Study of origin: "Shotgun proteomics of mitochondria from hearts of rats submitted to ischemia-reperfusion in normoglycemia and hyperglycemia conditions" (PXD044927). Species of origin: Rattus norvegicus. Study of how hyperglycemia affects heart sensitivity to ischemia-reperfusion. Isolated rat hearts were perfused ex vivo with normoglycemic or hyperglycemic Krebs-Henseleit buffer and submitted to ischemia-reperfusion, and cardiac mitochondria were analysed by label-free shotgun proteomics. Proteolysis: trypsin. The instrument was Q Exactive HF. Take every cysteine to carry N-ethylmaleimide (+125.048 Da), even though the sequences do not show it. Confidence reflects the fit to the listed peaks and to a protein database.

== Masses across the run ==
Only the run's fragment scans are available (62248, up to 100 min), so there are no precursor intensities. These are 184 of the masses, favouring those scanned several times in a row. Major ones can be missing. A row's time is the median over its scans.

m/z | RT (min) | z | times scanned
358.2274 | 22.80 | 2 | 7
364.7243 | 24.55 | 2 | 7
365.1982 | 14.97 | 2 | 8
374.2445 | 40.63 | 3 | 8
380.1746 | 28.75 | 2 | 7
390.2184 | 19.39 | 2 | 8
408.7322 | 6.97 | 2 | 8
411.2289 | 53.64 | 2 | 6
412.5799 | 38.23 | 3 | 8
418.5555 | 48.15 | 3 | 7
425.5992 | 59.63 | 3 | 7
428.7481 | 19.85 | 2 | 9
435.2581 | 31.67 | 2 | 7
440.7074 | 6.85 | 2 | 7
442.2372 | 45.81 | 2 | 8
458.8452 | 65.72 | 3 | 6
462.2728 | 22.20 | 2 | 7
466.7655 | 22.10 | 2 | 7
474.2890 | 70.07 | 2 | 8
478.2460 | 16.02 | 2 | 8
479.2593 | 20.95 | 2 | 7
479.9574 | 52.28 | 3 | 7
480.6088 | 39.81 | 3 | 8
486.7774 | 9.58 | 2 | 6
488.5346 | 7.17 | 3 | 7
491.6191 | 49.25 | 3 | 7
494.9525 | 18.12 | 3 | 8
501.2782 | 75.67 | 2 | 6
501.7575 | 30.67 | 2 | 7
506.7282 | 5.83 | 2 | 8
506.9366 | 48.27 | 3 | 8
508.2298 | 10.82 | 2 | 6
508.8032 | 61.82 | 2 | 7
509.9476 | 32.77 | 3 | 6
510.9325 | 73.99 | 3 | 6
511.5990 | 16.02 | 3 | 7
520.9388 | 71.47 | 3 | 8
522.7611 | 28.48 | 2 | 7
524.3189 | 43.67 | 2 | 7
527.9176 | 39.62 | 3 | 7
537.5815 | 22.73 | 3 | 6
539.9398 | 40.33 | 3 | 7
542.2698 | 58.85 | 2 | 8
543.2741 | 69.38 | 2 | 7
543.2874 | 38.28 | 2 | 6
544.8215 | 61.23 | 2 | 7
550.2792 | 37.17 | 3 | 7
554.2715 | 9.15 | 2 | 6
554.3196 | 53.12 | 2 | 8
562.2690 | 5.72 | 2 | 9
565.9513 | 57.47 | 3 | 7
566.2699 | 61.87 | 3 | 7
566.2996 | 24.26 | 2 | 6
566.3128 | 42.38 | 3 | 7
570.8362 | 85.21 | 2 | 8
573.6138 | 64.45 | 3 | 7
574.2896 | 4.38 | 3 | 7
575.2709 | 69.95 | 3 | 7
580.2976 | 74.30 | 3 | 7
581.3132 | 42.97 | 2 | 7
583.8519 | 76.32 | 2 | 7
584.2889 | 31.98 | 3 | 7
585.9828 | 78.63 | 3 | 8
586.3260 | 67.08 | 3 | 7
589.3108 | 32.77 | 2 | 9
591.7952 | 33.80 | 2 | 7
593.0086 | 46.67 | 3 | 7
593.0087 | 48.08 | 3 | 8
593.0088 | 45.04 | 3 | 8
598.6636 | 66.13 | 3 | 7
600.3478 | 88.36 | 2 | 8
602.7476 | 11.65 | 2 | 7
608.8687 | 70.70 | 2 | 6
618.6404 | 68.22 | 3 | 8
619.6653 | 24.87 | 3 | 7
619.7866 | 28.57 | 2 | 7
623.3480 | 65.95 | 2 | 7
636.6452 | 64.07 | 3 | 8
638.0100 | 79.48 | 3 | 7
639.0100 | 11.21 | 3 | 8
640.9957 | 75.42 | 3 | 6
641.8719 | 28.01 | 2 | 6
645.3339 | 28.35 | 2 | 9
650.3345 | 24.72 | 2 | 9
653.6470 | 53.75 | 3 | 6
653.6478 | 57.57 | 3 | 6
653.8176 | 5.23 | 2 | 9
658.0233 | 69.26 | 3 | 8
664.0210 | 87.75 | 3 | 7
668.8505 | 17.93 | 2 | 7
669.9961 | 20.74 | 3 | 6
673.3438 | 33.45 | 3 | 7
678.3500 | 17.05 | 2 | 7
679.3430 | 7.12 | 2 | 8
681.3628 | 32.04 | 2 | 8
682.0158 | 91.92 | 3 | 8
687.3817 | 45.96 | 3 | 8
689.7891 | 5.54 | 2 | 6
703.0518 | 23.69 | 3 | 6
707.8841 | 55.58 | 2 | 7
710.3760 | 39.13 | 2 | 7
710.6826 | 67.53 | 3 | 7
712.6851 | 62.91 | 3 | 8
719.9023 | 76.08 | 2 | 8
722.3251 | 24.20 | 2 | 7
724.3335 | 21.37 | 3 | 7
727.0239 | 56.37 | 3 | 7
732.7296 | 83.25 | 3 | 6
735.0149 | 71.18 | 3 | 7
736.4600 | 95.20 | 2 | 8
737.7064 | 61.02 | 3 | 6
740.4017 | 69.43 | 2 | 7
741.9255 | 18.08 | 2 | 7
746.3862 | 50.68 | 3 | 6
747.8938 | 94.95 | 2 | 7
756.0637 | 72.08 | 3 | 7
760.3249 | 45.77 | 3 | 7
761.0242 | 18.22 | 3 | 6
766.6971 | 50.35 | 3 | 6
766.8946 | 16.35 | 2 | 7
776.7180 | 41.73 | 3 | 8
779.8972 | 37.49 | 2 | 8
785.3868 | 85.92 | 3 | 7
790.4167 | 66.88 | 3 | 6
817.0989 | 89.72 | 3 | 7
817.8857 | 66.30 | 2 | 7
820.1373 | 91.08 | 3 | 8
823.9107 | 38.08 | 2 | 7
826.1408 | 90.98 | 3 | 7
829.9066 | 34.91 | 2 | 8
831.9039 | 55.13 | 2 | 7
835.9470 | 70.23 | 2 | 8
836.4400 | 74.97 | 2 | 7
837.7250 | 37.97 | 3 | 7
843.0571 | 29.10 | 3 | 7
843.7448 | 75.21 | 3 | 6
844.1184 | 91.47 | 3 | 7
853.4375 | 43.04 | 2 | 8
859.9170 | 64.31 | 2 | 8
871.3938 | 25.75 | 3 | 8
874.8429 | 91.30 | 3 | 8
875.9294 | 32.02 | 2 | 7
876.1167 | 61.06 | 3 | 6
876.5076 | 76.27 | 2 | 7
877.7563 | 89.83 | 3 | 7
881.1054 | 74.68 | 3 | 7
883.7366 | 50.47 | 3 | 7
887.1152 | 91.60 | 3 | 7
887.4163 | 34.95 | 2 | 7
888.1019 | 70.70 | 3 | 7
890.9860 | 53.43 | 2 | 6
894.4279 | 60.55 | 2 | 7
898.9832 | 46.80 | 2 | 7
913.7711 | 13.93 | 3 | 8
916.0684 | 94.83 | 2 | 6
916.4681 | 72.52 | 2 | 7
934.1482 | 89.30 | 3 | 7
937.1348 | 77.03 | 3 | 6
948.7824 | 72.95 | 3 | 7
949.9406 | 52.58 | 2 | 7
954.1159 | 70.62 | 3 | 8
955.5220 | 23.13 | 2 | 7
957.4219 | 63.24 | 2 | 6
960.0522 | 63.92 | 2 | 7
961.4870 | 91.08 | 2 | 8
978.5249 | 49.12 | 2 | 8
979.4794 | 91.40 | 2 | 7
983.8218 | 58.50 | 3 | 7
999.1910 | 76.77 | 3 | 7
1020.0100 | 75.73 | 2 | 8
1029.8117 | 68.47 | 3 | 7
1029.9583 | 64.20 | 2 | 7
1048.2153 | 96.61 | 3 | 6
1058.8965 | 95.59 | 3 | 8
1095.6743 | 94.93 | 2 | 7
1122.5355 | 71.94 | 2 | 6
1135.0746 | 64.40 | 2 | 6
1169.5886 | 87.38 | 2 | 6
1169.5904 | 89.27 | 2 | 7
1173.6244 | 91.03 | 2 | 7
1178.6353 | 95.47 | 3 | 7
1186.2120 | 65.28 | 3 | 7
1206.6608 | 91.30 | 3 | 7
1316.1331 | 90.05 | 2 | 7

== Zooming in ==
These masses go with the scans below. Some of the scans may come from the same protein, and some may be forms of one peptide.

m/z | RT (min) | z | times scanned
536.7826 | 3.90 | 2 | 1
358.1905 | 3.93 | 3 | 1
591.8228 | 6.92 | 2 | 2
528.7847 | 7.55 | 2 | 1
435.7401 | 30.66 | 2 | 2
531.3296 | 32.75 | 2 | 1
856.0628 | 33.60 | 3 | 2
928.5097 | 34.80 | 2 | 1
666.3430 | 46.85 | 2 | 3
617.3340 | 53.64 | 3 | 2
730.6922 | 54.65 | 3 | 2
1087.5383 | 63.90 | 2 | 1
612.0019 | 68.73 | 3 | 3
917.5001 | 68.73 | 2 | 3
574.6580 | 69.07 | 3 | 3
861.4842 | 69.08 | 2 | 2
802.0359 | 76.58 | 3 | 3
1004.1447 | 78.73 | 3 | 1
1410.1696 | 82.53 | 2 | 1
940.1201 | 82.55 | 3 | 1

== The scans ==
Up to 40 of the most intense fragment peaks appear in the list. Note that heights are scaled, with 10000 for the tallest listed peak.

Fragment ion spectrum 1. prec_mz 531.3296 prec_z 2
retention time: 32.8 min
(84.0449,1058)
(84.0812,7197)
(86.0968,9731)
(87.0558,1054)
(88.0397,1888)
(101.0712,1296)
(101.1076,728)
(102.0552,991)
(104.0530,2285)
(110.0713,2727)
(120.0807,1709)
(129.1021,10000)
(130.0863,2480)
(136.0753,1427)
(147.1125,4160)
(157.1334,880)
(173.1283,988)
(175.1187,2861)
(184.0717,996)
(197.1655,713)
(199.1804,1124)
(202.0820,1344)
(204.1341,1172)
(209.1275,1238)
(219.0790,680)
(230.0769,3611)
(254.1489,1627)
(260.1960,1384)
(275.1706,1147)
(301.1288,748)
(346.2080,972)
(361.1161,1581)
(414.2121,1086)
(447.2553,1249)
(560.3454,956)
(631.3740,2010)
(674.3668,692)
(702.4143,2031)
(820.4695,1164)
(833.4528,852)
ID: KLYHLFLK
Reliability: probable
From: Succinate--CoA ligase [GDP-forming] subunit beta, mitochondrial (Suclg2, A0A8I6AHY6)
Annotation:
mz,ion
84.0812,immonium K-17
86.0968,immonium L/I
101.1076,a1
110.0713,immonium H
120.0807,immonium F
129.1021,y1-18
130.0863,y1-17
136.0753,immonium Y
147.1125,y1
260.1960,y2
414.2121,int(LYH)
820.4695,y6
Probable second peptide in the scan: NDMAALTAAGK, 2+, precursor 531.77. Ions: y2 204.1341, b2 230.0769, y3 275.1706, y4 346.2080, b3 361.1161, y5 447.2553, y7 631.3740, y8 702.4143, y9 833.4528

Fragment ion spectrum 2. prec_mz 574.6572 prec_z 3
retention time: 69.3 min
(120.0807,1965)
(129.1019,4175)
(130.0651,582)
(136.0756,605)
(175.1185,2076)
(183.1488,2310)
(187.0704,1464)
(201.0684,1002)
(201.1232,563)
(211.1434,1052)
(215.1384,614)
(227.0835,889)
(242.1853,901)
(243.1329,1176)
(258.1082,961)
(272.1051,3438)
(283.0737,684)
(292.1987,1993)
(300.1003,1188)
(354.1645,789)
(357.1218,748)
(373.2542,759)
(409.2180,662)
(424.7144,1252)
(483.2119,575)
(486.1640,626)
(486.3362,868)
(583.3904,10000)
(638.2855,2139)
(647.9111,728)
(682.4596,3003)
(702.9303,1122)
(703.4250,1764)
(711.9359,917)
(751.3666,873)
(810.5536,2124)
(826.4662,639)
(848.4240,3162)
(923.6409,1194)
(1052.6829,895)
ID: ACQELELKVPLVVR
Reliability: secure
From: Succinate--CoA ligase [GDP-forming] subunit beta, mitochondrial (Suclg2, A0A8I6AHY6)
Annotation:
mz,ion
175.1185,y1
183.1488,int(PL-28)
211.1434,int(PL)
215.1384,int(EL-28)
242.1853,int(LK)
243.1329,int(EL)
258.1082,int(QE)
272.1051,a2
292.1987,y5^2+
300.1003,b2
357.1218,int(CQ)
373.2542,y3
486.1640,int(CQE)
486.3362,y4
583.3904,y5
647.9111,y11^2+
682.4596,y6
702.9303,y12-18^2+
703.4250,y12-17^2+
711.9359,y12^2+
810.5536,y7
923.6409,y8
1052.6829,y9

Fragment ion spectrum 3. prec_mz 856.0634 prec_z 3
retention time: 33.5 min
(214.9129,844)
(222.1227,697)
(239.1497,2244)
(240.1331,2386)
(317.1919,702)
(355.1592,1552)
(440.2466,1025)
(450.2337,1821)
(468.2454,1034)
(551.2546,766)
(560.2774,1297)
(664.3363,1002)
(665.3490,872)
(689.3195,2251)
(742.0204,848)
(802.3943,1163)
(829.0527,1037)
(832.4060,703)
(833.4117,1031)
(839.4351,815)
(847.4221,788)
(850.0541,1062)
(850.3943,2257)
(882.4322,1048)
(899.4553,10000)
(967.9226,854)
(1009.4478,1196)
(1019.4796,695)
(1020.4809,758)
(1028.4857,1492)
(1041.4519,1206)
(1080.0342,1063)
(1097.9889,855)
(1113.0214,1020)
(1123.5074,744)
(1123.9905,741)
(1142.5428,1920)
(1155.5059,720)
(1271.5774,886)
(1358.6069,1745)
ID: QKDIFAM(+15.99)DDKSENEPIENEAAR
Reliability: secure
From: Succinate--CoA ligase [GDP-forming] subunit beta, mitochondrial (Suclg2, A0A8I6AHY6)
Annotation:
mz,ion
239.1497,b2-18
240.1331,b2-17
317.1919,y3
355.1592,b3-17
450.2337,y8^2+
468.2454,b4-17
560.2774,y5
689.3195,y6
802.3943,y7
832.4060,b7-18
850.0541,precursor-18^3+
850.3943,precursor-17^3+
882.4322,y8-17
899.4553,y8
967.9226,y17^2+
1009.4478,y18-64^2+
1028.4857,y9
1041.4519,y18^2+
1097.9889,y19^2+
1123.5074,y20-64^2+
1142.5428,y10
1155.5059,y20^2+
1271.5774,y11
1358.6069,y12

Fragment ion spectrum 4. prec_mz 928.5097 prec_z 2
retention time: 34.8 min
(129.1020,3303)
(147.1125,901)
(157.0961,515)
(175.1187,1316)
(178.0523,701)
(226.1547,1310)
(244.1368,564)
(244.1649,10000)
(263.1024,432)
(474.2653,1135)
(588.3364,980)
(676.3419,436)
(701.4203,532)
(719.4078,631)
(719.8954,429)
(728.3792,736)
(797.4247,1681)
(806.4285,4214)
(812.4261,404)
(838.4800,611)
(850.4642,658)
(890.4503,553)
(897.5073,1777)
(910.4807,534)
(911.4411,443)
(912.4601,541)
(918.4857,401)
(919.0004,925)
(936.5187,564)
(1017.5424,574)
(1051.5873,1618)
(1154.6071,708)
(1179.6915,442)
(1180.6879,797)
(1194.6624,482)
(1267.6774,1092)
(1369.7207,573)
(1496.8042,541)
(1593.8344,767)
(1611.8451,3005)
ID: GVFDSGLKGGVHLTKDPK via the M+1 peak
Reliability: secure
From: Succinate--CoA ligase [GDP-forming] subunit beta, mitochondrial (Suclg2, A0A8I6AHY6)
Annotation:
mz,ion
129.1020,a2
147.1125,y1
157.0961,b2
226.1547,y2-18
244.1649,y2
263.1024,int(FD)
588.3364,y5
676.3419,b7
701.4203,y6
797.4247,b16-18^2+
806.4285,b16^2+
838.4800,y7
918.4857,b10
919.0004,precursor-18^2+
1017.5424,b11
1051.5873,y10
1154.6071,b12
1179.6915,y11
1180.6879,y11 isotope
1267.6774,b13
1496.8042,b15
1593.8344,b16-18
1611.8451,b16

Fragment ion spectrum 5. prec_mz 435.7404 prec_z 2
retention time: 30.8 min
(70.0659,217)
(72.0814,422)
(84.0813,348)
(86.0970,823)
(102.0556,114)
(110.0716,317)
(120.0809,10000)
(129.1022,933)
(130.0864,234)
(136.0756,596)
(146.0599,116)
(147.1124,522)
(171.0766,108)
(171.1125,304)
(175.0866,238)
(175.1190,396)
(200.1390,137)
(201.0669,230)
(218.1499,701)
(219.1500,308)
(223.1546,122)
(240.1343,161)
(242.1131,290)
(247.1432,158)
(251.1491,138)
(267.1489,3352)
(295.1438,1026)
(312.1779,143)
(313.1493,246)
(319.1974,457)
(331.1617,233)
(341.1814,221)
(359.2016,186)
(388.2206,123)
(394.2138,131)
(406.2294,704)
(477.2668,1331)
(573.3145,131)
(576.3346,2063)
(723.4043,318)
ID: FFVASTAK
Reliability: secure
From: Succinate--CoA ligase [GDP-forming] subunit beta, mitochondrial (Suclg2, A0A8I6AHY6)
Annotation:
mz,ion
72.0814,immonium V
84.0813,immonium K-17
120.0809,immonium F
129.1022,y1-18
130.0864,y1-17
147.1124,y1
171.1125,int(VA)
200.1390,y2-18
218.1499,y2
219.1500,int(FV-28)
247.1432,int(FV)
267.1489,a2
295.1438,b2
319.1974,y3
331.1617,int(ASTA)
388.2206,y4-18
394.2138,b3
406.2294,y4
477.2668,y5
576.3346,y6
723.4043,y7

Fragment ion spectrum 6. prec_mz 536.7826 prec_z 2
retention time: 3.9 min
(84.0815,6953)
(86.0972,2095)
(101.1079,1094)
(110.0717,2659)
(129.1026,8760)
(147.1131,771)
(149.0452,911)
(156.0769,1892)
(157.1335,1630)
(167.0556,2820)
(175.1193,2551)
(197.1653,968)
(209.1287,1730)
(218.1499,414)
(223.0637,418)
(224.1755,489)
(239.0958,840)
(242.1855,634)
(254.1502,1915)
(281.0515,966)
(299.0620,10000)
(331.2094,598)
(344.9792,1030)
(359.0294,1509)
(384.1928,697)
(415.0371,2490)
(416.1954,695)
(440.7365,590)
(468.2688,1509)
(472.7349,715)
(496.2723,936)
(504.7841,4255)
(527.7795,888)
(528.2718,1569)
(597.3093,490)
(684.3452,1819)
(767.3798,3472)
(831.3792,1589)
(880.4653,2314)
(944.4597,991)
ID: KLM(+15.99)SEHGVR
Reliability: secure
From: Succinate--CoA ligase [GDP-forming] subunit beta, mitochondrial (Suclg2, A0A8I6AHY6)
Annotation:
mz,ion
84.0815,immonium K-17
86.0972,immonium L/I
101.1079,a1
110.0717,immonium H
175.1193,y1
224.1755,b2-18
242.1855,b2
331.2094,y3
384.1928,y7-64^2+
416.1954,y7^2+
440.7365,y8-64^2+
468.2688,y4
472.7349,y8^2+
504.7841,precursor-64^2+
527.7795,precursor-18^2+
528.2718,precursor-17^2+
597.3093,y5
684.3452,y6
767.3798,y7-64
831.3792,y7
880.4653,y8-64
944.4597,y8

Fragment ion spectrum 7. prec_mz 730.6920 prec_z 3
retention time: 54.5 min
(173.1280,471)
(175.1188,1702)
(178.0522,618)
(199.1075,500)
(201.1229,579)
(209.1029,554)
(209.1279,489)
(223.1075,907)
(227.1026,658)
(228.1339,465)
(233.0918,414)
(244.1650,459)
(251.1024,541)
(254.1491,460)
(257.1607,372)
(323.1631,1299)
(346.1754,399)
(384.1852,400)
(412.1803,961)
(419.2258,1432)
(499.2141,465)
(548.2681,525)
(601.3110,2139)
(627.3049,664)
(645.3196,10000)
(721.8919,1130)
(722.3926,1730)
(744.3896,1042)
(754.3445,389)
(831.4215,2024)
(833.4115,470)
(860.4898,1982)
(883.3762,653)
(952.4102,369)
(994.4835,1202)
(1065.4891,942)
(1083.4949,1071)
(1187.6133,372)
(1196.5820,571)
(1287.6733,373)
ID: SYM(+15.99)KIDELSLYSVPEGQSK
Reliability: secure
From: MICOS complex subunit (Apoo, M0R7V3)
Annotation:
mz,ion
173.1280,int(LS-28)
199.1075,int(PE-28)
201.1229,int(LS)
223.1075,a2
227.1026,int(PE)
233.0918,b2-18
251.1024,b2
323.1631,y6^2+
412.1803,int(PEGQ)
419.2258,y4
499.2141,int(PEGQS)
548.2681,y5
627.3049,y6-18
645.3196,y6
744.3896,y7
754.3445,b6
831.4215,y8
883.3762,b7
994.4835,y9
1065.4891,b9-18
1083.4949,b9
1196.5820,b10

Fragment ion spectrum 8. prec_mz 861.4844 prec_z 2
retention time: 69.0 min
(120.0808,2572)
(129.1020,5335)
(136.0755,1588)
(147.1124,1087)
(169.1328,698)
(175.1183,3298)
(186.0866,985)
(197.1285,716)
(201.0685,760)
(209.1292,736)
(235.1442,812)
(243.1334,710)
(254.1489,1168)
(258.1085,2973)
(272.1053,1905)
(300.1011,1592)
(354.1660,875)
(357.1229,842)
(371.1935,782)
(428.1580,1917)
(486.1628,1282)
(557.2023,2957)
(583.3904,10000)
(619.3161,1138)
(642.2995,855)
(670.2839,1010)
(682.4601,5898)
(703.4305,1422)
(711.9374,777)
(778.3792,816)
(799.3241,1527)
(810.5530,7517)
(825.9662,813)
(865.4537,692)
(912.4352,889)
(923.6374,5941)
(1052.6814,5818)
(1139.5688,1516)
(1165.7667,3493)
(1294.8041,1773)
Same neutral mass as scan 2, in a different charge state and at about the same time. Recurring here: scan 2's b2, y1, y5, y6, y7, y8, y9 and y12^2+.
ID: ACQELELKVPLVVR
Reliability: secure
From: Succinate--CoA ligase [GDP-forming] subunit beta, mitochondrial (Suclg2, A0A8I6AHY6)
Annotation:
mz,ion
169.1328,int(VP-28)
175.1183,y1
197.1285,int(VP)
243.1334,int(EL)
258.1085,int(QE)
272.1053,a2
300.1011,b2
357.1229,int(CQ)
371.1935,int(QEL)
428.1580,b3
486.1628,int(CQE)
557.2023,b4
583.3904,y5
670.2839,b5
682.4601,y6
703.4305,y12-17^2+
711.9374,y12^2+
799.3241,b6
810.5530,y7
825.9662,y13^2+
923.6374,y8
1052.6814,y9
1139.5688,b9
1165.7667,y10
1294.8041,y11

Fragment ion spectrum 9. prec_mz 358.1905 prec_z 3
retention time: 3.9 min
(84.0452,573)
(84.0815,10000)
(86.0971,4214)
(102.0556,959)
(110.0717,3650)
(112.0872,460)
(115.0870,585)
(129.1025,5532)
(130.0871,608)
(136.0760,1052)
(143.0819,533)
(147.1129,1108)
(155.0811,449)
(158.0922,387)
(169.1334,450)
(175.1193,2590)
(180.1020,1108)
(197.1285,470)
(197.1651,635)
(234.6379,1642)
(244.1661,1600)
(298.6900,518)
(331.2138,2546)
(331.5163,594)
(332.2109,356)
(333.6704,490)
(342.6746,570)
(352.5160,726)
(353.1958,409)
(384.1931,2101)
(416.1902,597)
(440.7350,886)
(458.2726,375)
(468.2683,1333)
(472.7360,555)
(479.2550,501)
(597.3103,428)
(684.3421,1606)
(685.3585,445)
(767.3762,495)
The same neutral mass as scan 6, at another charge and at about the same time. Recurring here: that scan's y1, y3, y4, y5, y6, y7^2+ and y8^2+.
ID: KLM(+15.99)SEHGVR
Reliability: secure
From: Succinate--CoA ligase [GDP-forming] subunit beta, mitochondrial (Suclg2, A0A8I6AHY6)
Annotation:
mz,ion
84.0452,immonium E-18
84.0815,immonium K-17
86.0971,immonium L/I
102.0556,immonium E
110.0717,immonium H
112.0872,immonium R-17
158.0922,y1-17
175.1193,y1
234.6379,y4^2+
331.2138,y3
333.6704,y6-18^2+
342.6746,y6^2+
352.5160,precursor-17^3+
384.1931,y7-64^2+
416.1902,y7^2+
440.7350,y8-64^2+
468.2683,y4
472.7360,y8^2+
597.3103,y5
684.3421,y6
767.3762,y7-64

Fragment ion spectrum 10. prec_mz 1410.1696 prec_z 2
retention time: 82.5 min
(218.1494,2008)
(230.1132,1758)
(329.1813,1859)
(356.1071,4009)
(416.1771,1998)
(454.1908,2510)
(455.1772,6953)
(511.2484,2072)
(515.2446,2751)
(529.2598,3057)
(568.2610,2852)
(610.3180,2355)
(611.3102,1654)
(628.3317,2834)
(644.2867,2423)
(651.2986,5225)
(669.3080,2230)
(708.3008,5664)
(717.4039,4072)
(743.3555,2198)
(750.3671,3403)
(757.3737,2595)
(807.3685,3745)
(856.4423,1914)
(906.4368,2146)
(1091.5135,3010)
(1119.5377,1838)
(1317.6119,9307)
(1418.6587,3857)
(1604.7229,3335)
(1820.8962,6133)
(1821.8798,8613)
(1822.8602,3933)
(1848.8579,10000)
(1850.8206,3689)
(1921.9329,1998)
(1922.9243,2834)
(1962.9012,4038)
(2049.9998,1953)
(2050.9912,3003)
ID: IDATQVEVNPFGETPEGQVVCFDAK via the M+1 peak
Reliability: secure
From: Succinate--CoA ligase [GDP-forming] subunit beta, mitochondrial (Suclg2, A0A8I6AHY6)
Annotation:
mz,ion
218.1494,y2
230.1132,int(TQ)
329.1813,int(TQV)
416.1771,int(DATQ)
511.2484,b5-18
529.2598,b5
610.3180,b6-18
628.3317,b6
708.3008,y5
757.3737,b7
807.3685,y6
856.4423,b8
906.4368,y7
1091.5135,y9
1317.6119,y11
1418.6587,y12
1604.7229,y14
1848.8579,y16
1962.9012,y17

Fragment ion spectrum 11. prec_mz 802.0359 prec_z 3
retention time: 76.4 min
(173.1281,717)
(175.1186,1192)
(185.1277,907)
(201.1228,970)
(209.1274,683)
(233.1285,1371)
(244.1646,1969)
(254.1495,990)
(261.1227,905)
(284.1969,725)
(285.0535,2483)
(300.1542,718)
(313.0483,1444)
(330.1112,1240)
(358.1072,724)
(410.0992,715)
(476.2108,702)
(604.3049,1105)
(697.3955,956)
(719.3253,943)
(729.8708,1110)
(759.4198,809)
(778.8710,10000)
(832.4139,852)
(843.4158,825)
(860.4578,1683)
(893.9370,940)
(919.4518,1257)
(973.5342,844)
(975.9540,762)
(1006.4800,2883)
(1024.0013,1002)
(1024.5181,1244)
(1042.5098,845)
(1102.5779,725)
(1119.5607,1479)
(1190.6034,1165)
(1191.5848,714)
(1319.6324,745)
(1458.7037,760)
ID: CEPYTNLCQEIYSHTKPK
Reliability: secure
From: MICOS complex subunit (Apoo, M0R7V3)
Annotation:
mz,ion
244.1646,y2
330.1112,a2
358.1072,b2
476.2108,int(PYTN)
697.3955,y6
843.4158,y13^2+
860.4578,y7
893.9370,y14^2+
973.5342,y8
1024.0013,y16^2+
1102.5779,y9
1458.7037,y11

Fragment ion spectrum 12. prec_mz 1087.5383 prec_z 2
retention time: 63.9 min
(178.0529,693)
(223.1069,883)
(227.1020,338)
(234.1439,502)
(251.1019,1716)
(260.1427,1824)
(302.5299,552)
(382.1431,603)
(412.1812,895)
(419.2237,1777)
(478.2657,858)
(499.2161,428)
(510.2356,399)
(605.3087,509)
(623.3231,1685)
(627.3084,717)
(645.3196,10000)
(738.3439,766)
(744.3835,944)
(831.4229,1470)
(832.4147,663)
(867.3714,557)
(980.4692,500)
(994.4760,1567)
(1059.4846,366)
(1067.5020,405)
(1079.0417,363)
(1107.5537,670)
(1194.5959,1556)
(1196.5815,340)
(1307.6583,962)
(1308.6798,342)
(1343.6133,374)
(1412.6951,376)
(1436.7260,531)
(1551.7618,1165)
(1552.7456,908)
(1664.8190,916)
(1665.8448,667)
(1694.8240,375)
Against scan 7, the neutral mass is about 15.99 Da lighter. Recurring here: scan 7's b2, y4, y6, y7, y8 and y9. Shifted by that mass: that scan's b6 to 738.3439, b9 to 1067.5020.
ID: SYMKIDELSLYSVPEGQSK
Reliability: secure
From: MICOS complex subunit (Apoo, M0R7V3)
Annotation:
mz,ion
223.1069,a2
227.1020,int(PE)
234.1439,y2
251.1019,b2
260.1427,int(MK)
382.1431,b3
412.1812,int(PEGQ)
419.2237,y4
499.2161,int(PEGQS)
510.2356,b4
605.3087,b5-18
623.3231,b5
627.3084,y6-18
645.3196,y6
738.3439,b6
744.3835,y7
831.4229,y8
980.4692,b8
994.4760,y9
1067.5020,b9
1079.0417,precursor-17^2+
1107.5537,y10
1194.5959,y11
1307.6583,y12
1412.6951,b12-18
1436.7260,y13
1551.7618,y14
1664.8190,y15

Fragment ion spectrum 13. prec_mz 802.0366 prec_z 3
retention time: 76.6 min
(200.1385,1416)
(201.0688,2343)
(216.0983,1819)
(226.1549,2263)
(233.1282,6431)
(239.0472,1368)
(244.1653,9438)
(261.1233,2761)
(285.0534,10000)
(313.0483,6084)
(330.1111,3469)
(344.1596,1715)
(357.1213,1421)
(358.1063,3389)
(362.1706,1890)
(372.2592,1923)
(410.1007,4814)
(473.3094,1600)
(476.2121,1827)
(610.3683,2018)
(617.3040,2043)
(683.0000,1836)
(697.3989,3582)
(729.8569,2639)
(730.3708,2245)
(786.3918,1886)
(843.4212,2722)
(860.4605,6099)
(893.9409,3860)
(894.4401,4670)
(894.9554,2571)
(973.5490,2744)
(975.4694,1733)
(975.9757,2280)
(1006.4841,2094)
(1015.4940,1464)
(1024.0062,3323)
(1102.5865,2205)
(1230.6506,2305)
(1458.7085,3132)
Same precursor as scan 11 and at about the same time. Shared peaks include scan 11's y6, y7, y8, y9, y11, y13^2+, y14^2+ and y16^2+.
ID: CEPYTNLCQEIYSHTKPK
Reliability: secure
From: MICOS complex subunit (Apoo, M0R7V3)
Annotation:
mz,ion
201.0688,a1
216.0983,int(TN)
226.1549,y2-18
233.1282,int(PY-28)
244.1653,y2
261.1233,int(PY)
330.1111,a2
344.1596,int(PYT-18)
357.1213,int(CQ)
358.1063,b2
362.1706,int(PYT)
372.2592,y3
473.3094,y4
476.2121,int(PYTN)
610.3683,y5
683.0000,y16^3+
697.3989,y6
729.8569,y11^2+
786.3918,y12^2+
843.4212,y13^2+
860.4605,y7
893.9409,y14^2+
894.4401,y14^2+ isotope
973.5490,y8
975.4694,y15^2+
975.9757,y15^2+ isotope
1015.4940,y16-17^2+
1024.0062,y16^2+
1102.5865,y9
1230.6506,y10
1458.7085,y11

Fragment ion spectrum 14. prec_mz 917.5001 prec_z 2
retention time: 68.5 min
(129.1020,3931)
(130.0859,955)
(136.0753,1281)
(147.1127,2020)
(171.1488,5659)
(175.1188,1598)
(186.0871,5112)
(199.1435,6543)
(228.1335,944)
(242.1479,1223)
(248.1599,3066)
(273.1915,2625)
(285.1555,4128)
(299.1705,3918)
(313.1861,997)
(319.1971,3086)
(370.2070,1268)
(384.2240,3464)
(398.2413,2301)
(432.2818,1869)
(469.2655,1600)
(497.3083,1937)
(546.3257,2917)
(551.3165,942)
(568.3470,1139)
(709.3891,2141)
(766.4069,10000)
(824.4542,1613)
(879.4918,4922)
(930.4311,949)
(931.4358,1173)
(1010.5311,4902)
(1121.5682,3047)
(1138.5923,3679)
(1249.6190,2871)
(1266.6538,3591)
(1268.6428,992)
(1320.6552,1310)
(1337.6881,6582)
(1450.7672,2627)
ID: VVGQLAQQMIGYNLATK
Reliability: secure
From: Succinate--CoA ligase [GDP-forming] subunit beta, mitochondrial (Suclg2, A0A8I6AHY6)
Annotation:
mz,ion
129.1020,y1-18
130.0859,y1-17
136.0753,immonium Y
147.1127,y1
171.1488,a2
186.0871,int(GQ)
199.1435,b2
228.1335,int(NL)
242.1479,int(QL)
248.1599,y2
285.1555,int(VGQ)
299.1705,int(GQL)
313.1861,int(QLA)
319.1971,y3
370.2070,int(GQLA)
384.2240,b4
398.2413,int(VGQL)
432.2818,y4
497.3083,b5
546.3257,y5
551.3165,b6-17
568.3470,b6
709.3891,y6
766.4069,y7
824.4542,b8
879.4918,y8
1010.5311,y9
1121.5682,y10-17
1138.5923,y10
1249.6190,y11-17
1266.6538,y11
1320.6552,y12-17
1337.6881,y12
1450.7672,y13

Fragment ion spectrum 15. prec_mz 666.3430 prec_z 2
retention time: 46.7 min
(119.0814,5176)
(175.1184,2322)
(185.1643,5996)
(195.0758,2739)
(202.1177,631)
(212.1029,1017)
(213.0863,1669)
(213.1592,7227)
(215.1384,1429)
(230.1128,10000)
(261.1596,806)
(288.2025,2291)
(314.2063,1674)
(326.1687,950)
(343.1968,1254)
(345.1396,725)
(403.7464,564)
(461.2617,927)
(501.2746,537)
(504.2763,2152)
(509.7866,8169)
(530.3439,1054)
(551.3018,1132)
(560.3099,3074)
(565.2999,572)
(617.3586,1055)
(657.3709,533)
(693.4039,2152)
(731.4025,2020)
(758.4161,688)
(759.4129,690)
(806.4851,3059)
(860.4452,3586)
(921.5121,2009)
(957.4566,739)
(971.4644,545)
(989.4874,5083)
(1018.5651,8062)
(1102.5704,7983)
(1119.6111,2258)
ID: TQLEENISELR
Reliability: secure
From: MICOS complex subunit (Apoo, M0R7V3)
Annotation:
mz,ion
175.1184,y1
202.1177,a2
212.1029,b2-18
213.0863,b2-17
230.1128,b2
288.2025,y2
326.1687,b3-17
343.1968,b3
504.2763,y4
617.3586,y5
731.4025,y6
860.4452,y7
989.4874,y8
1102.5704,y9
Probable second peptide in the scan: VLTPDLYNKLR, 2+, precursor 666.39. Ions: b2 213.1592, b3 314.2063, y5 693.4039, y6 806.4851, y7 921.5121, y8 1018.5651, y9 1119.6111

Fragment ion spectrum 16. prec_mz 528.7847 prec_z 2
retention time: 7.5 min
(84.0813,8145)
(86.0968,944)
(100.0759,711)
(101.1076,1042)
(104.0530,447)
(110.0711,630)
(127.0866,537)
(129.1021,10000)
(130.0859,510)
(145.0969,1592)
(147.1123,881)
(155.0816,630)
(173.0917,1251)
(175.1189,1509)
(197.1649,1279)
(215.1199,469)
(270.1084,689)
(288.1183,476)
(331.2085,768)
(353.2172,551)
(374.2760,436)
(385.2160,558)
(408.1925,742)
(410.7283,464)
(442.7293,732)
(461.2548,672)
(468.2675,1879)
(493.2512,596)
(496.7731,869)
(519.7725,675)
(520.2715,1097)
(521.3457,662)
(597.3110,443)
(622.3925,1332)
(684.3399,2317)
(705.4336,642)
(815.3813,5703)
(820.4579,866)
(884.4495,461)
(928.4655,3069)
Compared with scan 9, this peptide measures about 15.99 Da lighter. The peaks in common include that scan's y1, y3, y4, y5 and y6. Moved by the same mass, divided by the ion's charge: that scan's y7^2+ to 408.1925.
ID: KLMSEHGVR
Reliability: secure
From: Succinate--CoA ligase [GDP-forming] subunit beta, mitochondrial (Suclg2, A0A8I6AHY6)
Annotation:
mz,ion
84.0813,immonium K-17
86.0968,immonium L/I
101.1076,a1
104.0530,immonium M
110.0711,immonium H
175.1189,y1
331.2085,y3
408.1925,y7^2+
468.2675,y4
520.2715,precursor-17^2+
597.3110,y5
684.3399,y6
815.3813,y7
928.4655,y8

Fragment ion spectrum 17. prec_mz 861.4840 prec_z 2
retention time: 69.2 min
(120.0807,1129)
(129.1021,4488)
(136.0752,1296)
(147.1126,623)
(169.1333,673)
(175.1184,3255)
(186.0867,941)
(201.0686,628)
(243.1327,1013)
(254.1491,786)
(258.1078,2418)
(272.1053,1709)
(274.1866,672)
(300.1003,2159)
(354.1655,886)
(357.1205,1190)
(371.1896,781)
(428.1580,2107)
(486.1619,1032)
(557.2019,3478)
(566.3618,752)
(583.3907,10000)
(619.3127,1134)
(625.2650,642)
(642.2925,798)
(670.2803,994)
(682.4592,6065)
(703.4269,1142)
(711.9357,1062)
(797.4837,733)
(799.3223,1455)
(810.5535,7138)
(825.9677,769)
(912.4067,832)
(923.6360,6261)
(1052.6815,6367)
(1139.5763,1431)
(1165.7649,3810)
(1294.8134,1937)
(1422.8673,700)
The same precursor as scan 8 and at about the same time. The peaks in common include scan 8's y6, y7, y8, y9, y10, y11, y12^2+ and y13^2+.
ID: ACQELELKVPLVVR
Reliability: secure
From: Succinate--CoA ligase [GDP-forming] subunit beta, mitochondrial (Suclg2, A0A8I6AHY6)
Annotation:
mz,ion
175.1184,y1
243.1327,int(EL)
258.1078,int(QE)
272.1053,a2
274.1866,y2
300.1003,b2
357.1205,int(CQ)
371.1896,int(QEL)
428.1580,b3
486.1619,int(CQE)
557.2019,b4
566.3618,y5-17
583.3907,y5
642.2925,a5
670.2803,b5
682.4592,y6
703.4269,y12-17^2+
711.9357,y12^2+
799.3223,b6
810.5535,y7
825.9677,y13^2+
912.4067,b7
923.6360,y8
1052.6815,y9
1139.5763,b9
1165.7649,y10
1294.8134,y11
1422.8673,y12

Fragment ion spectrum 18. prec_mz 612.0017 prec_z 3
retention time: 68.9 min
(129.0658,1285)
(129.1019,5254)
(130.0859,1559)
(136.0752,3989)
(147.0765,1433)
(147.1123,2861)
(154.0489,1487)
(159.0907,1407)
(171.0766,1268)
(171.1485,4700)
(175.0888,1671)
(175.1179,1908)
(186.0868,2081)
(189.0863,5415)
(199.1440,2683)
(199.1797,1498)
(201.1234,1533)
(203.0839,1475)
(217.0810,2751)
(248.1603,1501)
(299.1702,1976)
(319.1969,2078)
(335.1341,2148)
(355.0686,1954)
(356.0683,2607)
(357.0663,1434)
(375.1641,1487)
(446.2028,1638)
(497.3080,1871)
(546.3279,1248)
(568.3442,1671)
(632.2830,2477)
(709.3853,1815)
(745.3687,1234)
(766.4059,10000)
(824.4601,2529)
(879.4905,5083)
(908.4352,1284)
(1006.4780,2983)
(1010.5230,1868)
Same neutral mass as scan 14, in a different charge state and at about the same time. Shared peaks include scan 14's y1, y2, y3, y5, y6, y7, y8 and y9.
ID: VVGQLAQQMIGYNLATK
Reliability: secure
From: Succinate--CoA ligase [GDP-forming] subunit beta, mitochondrial (Suclg2, A0A8I6AHY6)
Annotation:
mz,ion
129.1019,y1-18
130.0859,y1-17
136.0752,immonium Y
147.1123,y1
171.1485,a2
186.0868,int(GQ)
199.1440,b2
248.1603,y2
299.1702,int(GQL)
319.1969,y3
335.1341,int(GYN)
497.3080,b5
546.3279,y5
568.3442,b6
709.3853,y6
766.4059,y7
824.4601,b8
879.4905,y8
1010.5230,y9

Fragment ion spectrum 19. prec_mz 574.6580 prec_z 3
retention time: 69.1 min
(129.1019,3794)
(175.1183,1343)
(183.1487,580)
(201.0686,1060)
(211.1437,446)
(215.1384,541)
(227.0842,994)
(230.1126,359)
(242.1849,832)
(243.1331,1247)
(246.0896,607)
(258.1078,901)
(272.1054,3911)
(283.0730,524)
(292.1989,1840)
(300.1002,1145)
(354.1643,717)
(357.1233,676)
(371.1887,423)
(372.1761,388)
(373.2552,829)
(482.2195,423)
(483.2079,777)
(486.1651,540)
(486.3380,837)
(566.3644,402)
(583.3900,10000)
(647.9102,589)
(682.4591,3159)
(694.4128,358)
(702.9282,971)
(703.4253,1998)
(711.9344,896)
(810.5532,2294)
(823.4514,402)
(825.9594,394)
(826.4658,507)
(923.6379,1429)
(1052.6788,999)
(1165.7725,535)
Same neutral mass as scan 17, at another charge and at about the same time. Recurring here: that scan's y5, y6, y7, y8, y9, y10, y12^2+ and y13^2+.
ID: ACQELELKVPLVVR
Reliability: secure
From: Succinate--CoA ligase [GDP-forming] subunit beta, mitochondrial (Suclg2, A0A8I6AHY6)
Annotation:
mz,ion
175.1183,y1
183.1487,int(PL-28)
211.1437,int(PL)
215.1384,int(EL-28)
230.1126,int(QE-28)
242.1849,int(LK)
243.1331,int(EL)
258.1078,int(QE)
272.1054,a2
292.1989,y5^2+
300.1002,b2
354.1643,int(ELE-18)
357.1233,int(CQ)
371.1887,int(QEL)
372.1761,int(ELE)
373.2552,y3
486.1651,int(CQE)
486.3380,y4
566.3644,y5-17
583.3900,y5
647.9102,y11^2+
682.4591,y6
702.9282,y12-18^2+
703.4253,y12-17^2+
711.9344,y12^2+
810.5532,y7
825.9594,y13^2+
826.4658,y13^2+ isotope
923.6379,y8
1052.6788,y9
1165.7725,y10

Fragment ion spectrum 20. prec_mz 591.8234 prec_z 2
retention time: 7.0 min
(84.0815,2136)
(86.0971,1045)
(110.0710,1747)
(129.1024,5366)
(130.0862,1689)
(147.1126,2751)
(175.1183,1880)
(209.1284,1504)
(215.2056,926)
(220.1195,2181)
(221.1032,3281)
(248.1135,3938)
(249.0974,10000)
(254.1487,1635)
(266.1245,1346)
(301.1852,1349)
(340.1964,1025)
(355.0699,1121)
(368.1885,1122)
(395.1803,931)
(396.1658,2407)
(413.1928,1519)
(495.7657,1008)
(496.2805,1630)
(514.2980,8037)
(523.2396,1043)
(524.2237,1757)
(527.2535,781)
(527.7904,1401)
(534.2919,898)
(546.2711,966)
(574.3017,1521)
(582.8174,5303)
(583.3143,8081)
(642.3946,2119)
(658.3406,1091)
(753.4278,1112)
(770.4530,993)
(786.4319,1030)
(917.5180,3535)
ID: QHFQKPGNVK
Reliability: secure
From: MICOS complex subunit (Apoo, M0R7V3)
Annotation:
mz,ion
84.0815,immonium K-17
110.0710,immonium H
129.1024,y1-18
130.0862,y1-17
147.1126,y1
248.1135,b2-18
249.0974,b2-17
266.1245,b2
395.1803,b3-18
396.1658,b3-17
413.1928,b3
514.2980,y5
523.2396,b4-18
524.2237,b4-17
527.7904,y9^2+
582.8174,precursor-18^2+
583.3143,precursor-17^2+
642.3946,y6
753.4278,y7-17
770.4530,y7
917.5180,y8

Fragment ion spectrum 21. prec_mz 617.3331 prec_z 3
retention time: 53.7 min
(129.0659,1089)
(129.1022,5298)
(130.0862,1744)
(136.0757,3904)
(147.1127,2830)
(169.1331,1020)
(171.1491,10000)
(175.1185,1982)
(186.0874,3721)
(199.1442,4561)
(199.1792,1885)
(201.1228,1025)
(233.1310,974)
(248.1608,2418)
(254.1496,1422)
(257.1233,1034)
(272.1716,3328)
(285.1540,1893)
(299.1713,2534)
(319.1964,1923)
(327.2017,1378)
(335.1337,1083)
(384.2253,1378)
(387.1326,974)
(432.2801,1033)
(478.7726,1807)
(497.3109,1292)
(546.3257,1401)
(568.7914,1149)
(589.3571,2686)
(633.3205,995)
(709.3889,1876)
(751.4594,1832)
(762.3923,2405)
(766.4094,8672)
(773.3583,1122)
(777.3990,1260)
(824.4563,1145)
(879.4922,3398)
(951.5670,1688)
Compared with scan 14, this peptide measures about 15.99 Da heavier. Recurring here: scan 14's y1, y2, y3, y4, y5, y6, y7 and y8.
ID: VVGQLAQQM(+15.99)IGYNLATK
Reliability: secure
From: Succinate--CoA ligase [GDP-forming] subunit beta, mitochondrial (Suclg2, A0A8I6AHY6)
Annotation:
mz,ion
129.1022,y1-18
130.0862,y1-17
136.0757,immonium Y
147.1127,y1
171.1491,a2
186.0874,int(GQ)
199.1442,b2
248.1608,y2
257.1233,int(QQ)
285.1540,int(VGQ)
299.1713,int(GQL)
319.1964,y3
335.1337,int(GYN)
384.2253,b4
432.2801,y4
497.3109,b5
546.3257,y5
568.7914,y10-18^2+
633.3205,y11-17^2+
709.3889,y6
766.4094,y7
824.4563,b8
879.4922,y8

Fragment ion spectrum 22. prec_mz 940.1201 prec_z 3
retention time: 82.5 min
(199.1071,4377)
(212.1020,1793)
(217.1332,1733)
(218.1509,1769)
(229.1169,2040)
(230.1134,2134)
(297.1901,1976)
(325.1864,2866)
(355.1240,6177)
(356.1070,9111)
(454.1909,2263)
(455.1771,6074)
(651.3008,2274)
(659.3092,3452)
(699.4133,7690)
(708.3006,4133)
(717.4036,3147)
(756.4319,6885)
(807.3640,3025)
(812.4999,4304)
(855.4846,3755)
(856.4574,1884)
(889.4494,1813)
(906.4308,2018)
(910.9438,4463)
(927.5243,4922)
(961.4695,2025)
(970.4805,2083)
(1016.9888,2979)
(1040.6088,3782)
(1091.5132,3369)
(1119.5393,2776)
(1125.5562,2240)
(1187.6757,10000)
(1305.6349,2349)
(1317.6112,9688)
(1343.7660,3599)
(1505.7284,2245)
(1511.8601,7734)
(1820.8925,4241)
ID: IDATQVEVNPFGETPEGQVVCFDAK
Reliability: probable
From: Succinate--CoA ligase [GDP-forming] subunit beta, mitochondrial (Suclg2, A0A8I6AHY6)
Annotation:
mz,ion
218.1509,y2
229.1169,b2
659.3092,y11^2+
708.3006,y5
807.3640,y6
906.4308,y7
970.4805,b9
1091.5132,y9
1317.6112,y11
Probable second peptide in the scan: VAPTPAGVFIDIPISNIR, 2+, precursor 940.54. Ions: y6 699.4133, y7 812.4999, y8 927.5243, y9 1040.6088, y10 1187.6757, y12 1343.7660, y14 1511.8601

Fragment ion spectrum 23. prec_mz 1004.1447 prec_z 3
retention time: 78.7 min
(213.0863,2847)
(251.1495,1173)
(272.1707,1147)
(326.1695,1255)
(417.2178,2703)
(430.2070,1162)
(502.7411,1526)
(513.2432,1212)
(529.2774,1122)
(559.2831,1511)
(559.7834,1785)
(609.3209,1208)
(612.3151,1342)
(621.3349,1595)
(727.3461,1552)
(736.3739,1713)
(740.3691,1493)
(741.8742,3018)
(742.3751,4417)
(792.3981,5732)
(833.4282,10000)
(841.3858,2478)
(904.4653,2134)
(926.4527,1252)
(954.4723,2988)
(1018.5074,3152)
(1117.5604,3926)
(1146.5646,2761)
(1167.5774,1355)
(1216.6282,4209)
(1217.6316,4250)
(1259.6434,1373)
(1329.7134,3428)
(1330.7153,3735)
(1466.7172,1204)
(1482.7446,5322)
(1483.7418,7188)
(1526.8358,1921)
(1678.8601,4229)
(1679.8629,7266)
ID: VEHFVQWGVDNYNYLQNAPPGFYPR
Reliability: probable
From: MICOS complex subunit (Apoo, M0R7V3)
Annotation:
mz,ion
272.1707,y2
417.2178,y7^2+
513.2432,b4
612.3151,b5
736.3739,y6
740.3691,b6
833.4282,y7
904.4653,y8
926.4527,b7
1018.5074,y9
1146.5646,y10
1259.6434,y11
Probable second peptide in the scan: HIADLAGNPDLVLPVPAFNVINGGSHAGNK, 3+, precursor 1003.19. Ions: b2 251.1495, b6 621.3349, y8 727.3461, b8 792.3981, y9 841.3858, y10 954.4723, b11 1117.5604, y12 1167.5774, b12 1216.6282, b13 1329.7134, y15 1482.7446, y17 1678.8601

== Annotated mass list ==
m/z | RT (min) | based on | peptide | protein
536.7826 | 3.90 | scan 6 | KLM(+15.99)SEHGVR | Suclg2
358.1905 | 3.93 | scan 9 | KLM(+15.99)SEHGVR | Suclg2
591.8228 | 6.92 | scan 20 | QHFQKPGNVK | Apoo
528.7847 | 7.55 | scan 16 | KLMSEHGVR | Suclg2
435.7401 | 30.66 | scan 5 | FFVASTAK | Suclg2
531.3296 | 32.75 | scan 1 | KLYHLFLK | Suclg2
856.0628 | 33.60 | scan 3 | QKDIFAM(+15.99)DDKSENEPIENEAAR | Suclg2
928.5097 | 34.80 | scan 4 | GVFDSGLKGGVHLTKDPK via the M+1 peak | Suclg2
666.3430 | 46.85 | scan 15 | TQLEENISELR | Apoo
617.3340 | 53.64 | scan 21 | VVGQLAQQM(+15.99)IGYNLATK | Suclg2
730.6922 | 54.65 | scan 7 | SYM(+15.99)KIDELSLYSVPEGQSK | Apoo
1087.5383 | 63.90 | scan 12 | SYMKIDELSLYSVPEGQSK | Apoo
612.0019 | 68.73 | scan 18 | VVGQLAQQMIGYNLATK | Suclg2
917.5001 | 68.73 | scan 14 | VVGQLAQQMIGYNLATK | Suclg2
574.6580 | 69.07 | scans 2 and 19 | ACQELELKVPLVVR | Suclg2
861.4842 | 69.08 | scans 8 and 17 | ACQELELKVPLVVR | Suclg2
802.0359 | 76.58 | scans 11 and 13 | CEPYTNLCQEIYSHTKPK | Apoo
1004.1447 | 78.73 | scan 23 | VEHFVQWGVDNYNYLQNAPPGFYPR | Apoo
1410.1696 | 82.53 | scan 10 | IDATQVEVNPFGETPEGQVVCFDAK via the M+1 peak | Suclg2
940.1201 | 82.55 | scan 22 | IDATQVEVNPFGETPEGQVVCFDAK | Suclg2

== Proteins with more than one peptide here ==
- Scans 1, 2, 3, 4, 5, 6, 8, 9, 10, 14, 16, 17, 18, 19, 21 and 22: 8 peptides of Succinate--CoA ligase [GDP-forming] subunit beta, mitochondrial (Suclg2, A0A8I6AHY6). These scans cover residues 57-65, 69-76, 104-138, 237-269, 280-301 and 389-402 of its 442 residues.
- Scans 7, 11, 12, 13, 15, 20 and 23: 5 peptides of MICOS complex subunit (Apoo, M0R7V3). These scans cover residues 33-51, 58-68, 71-113 and 183-192 of its 198 residues.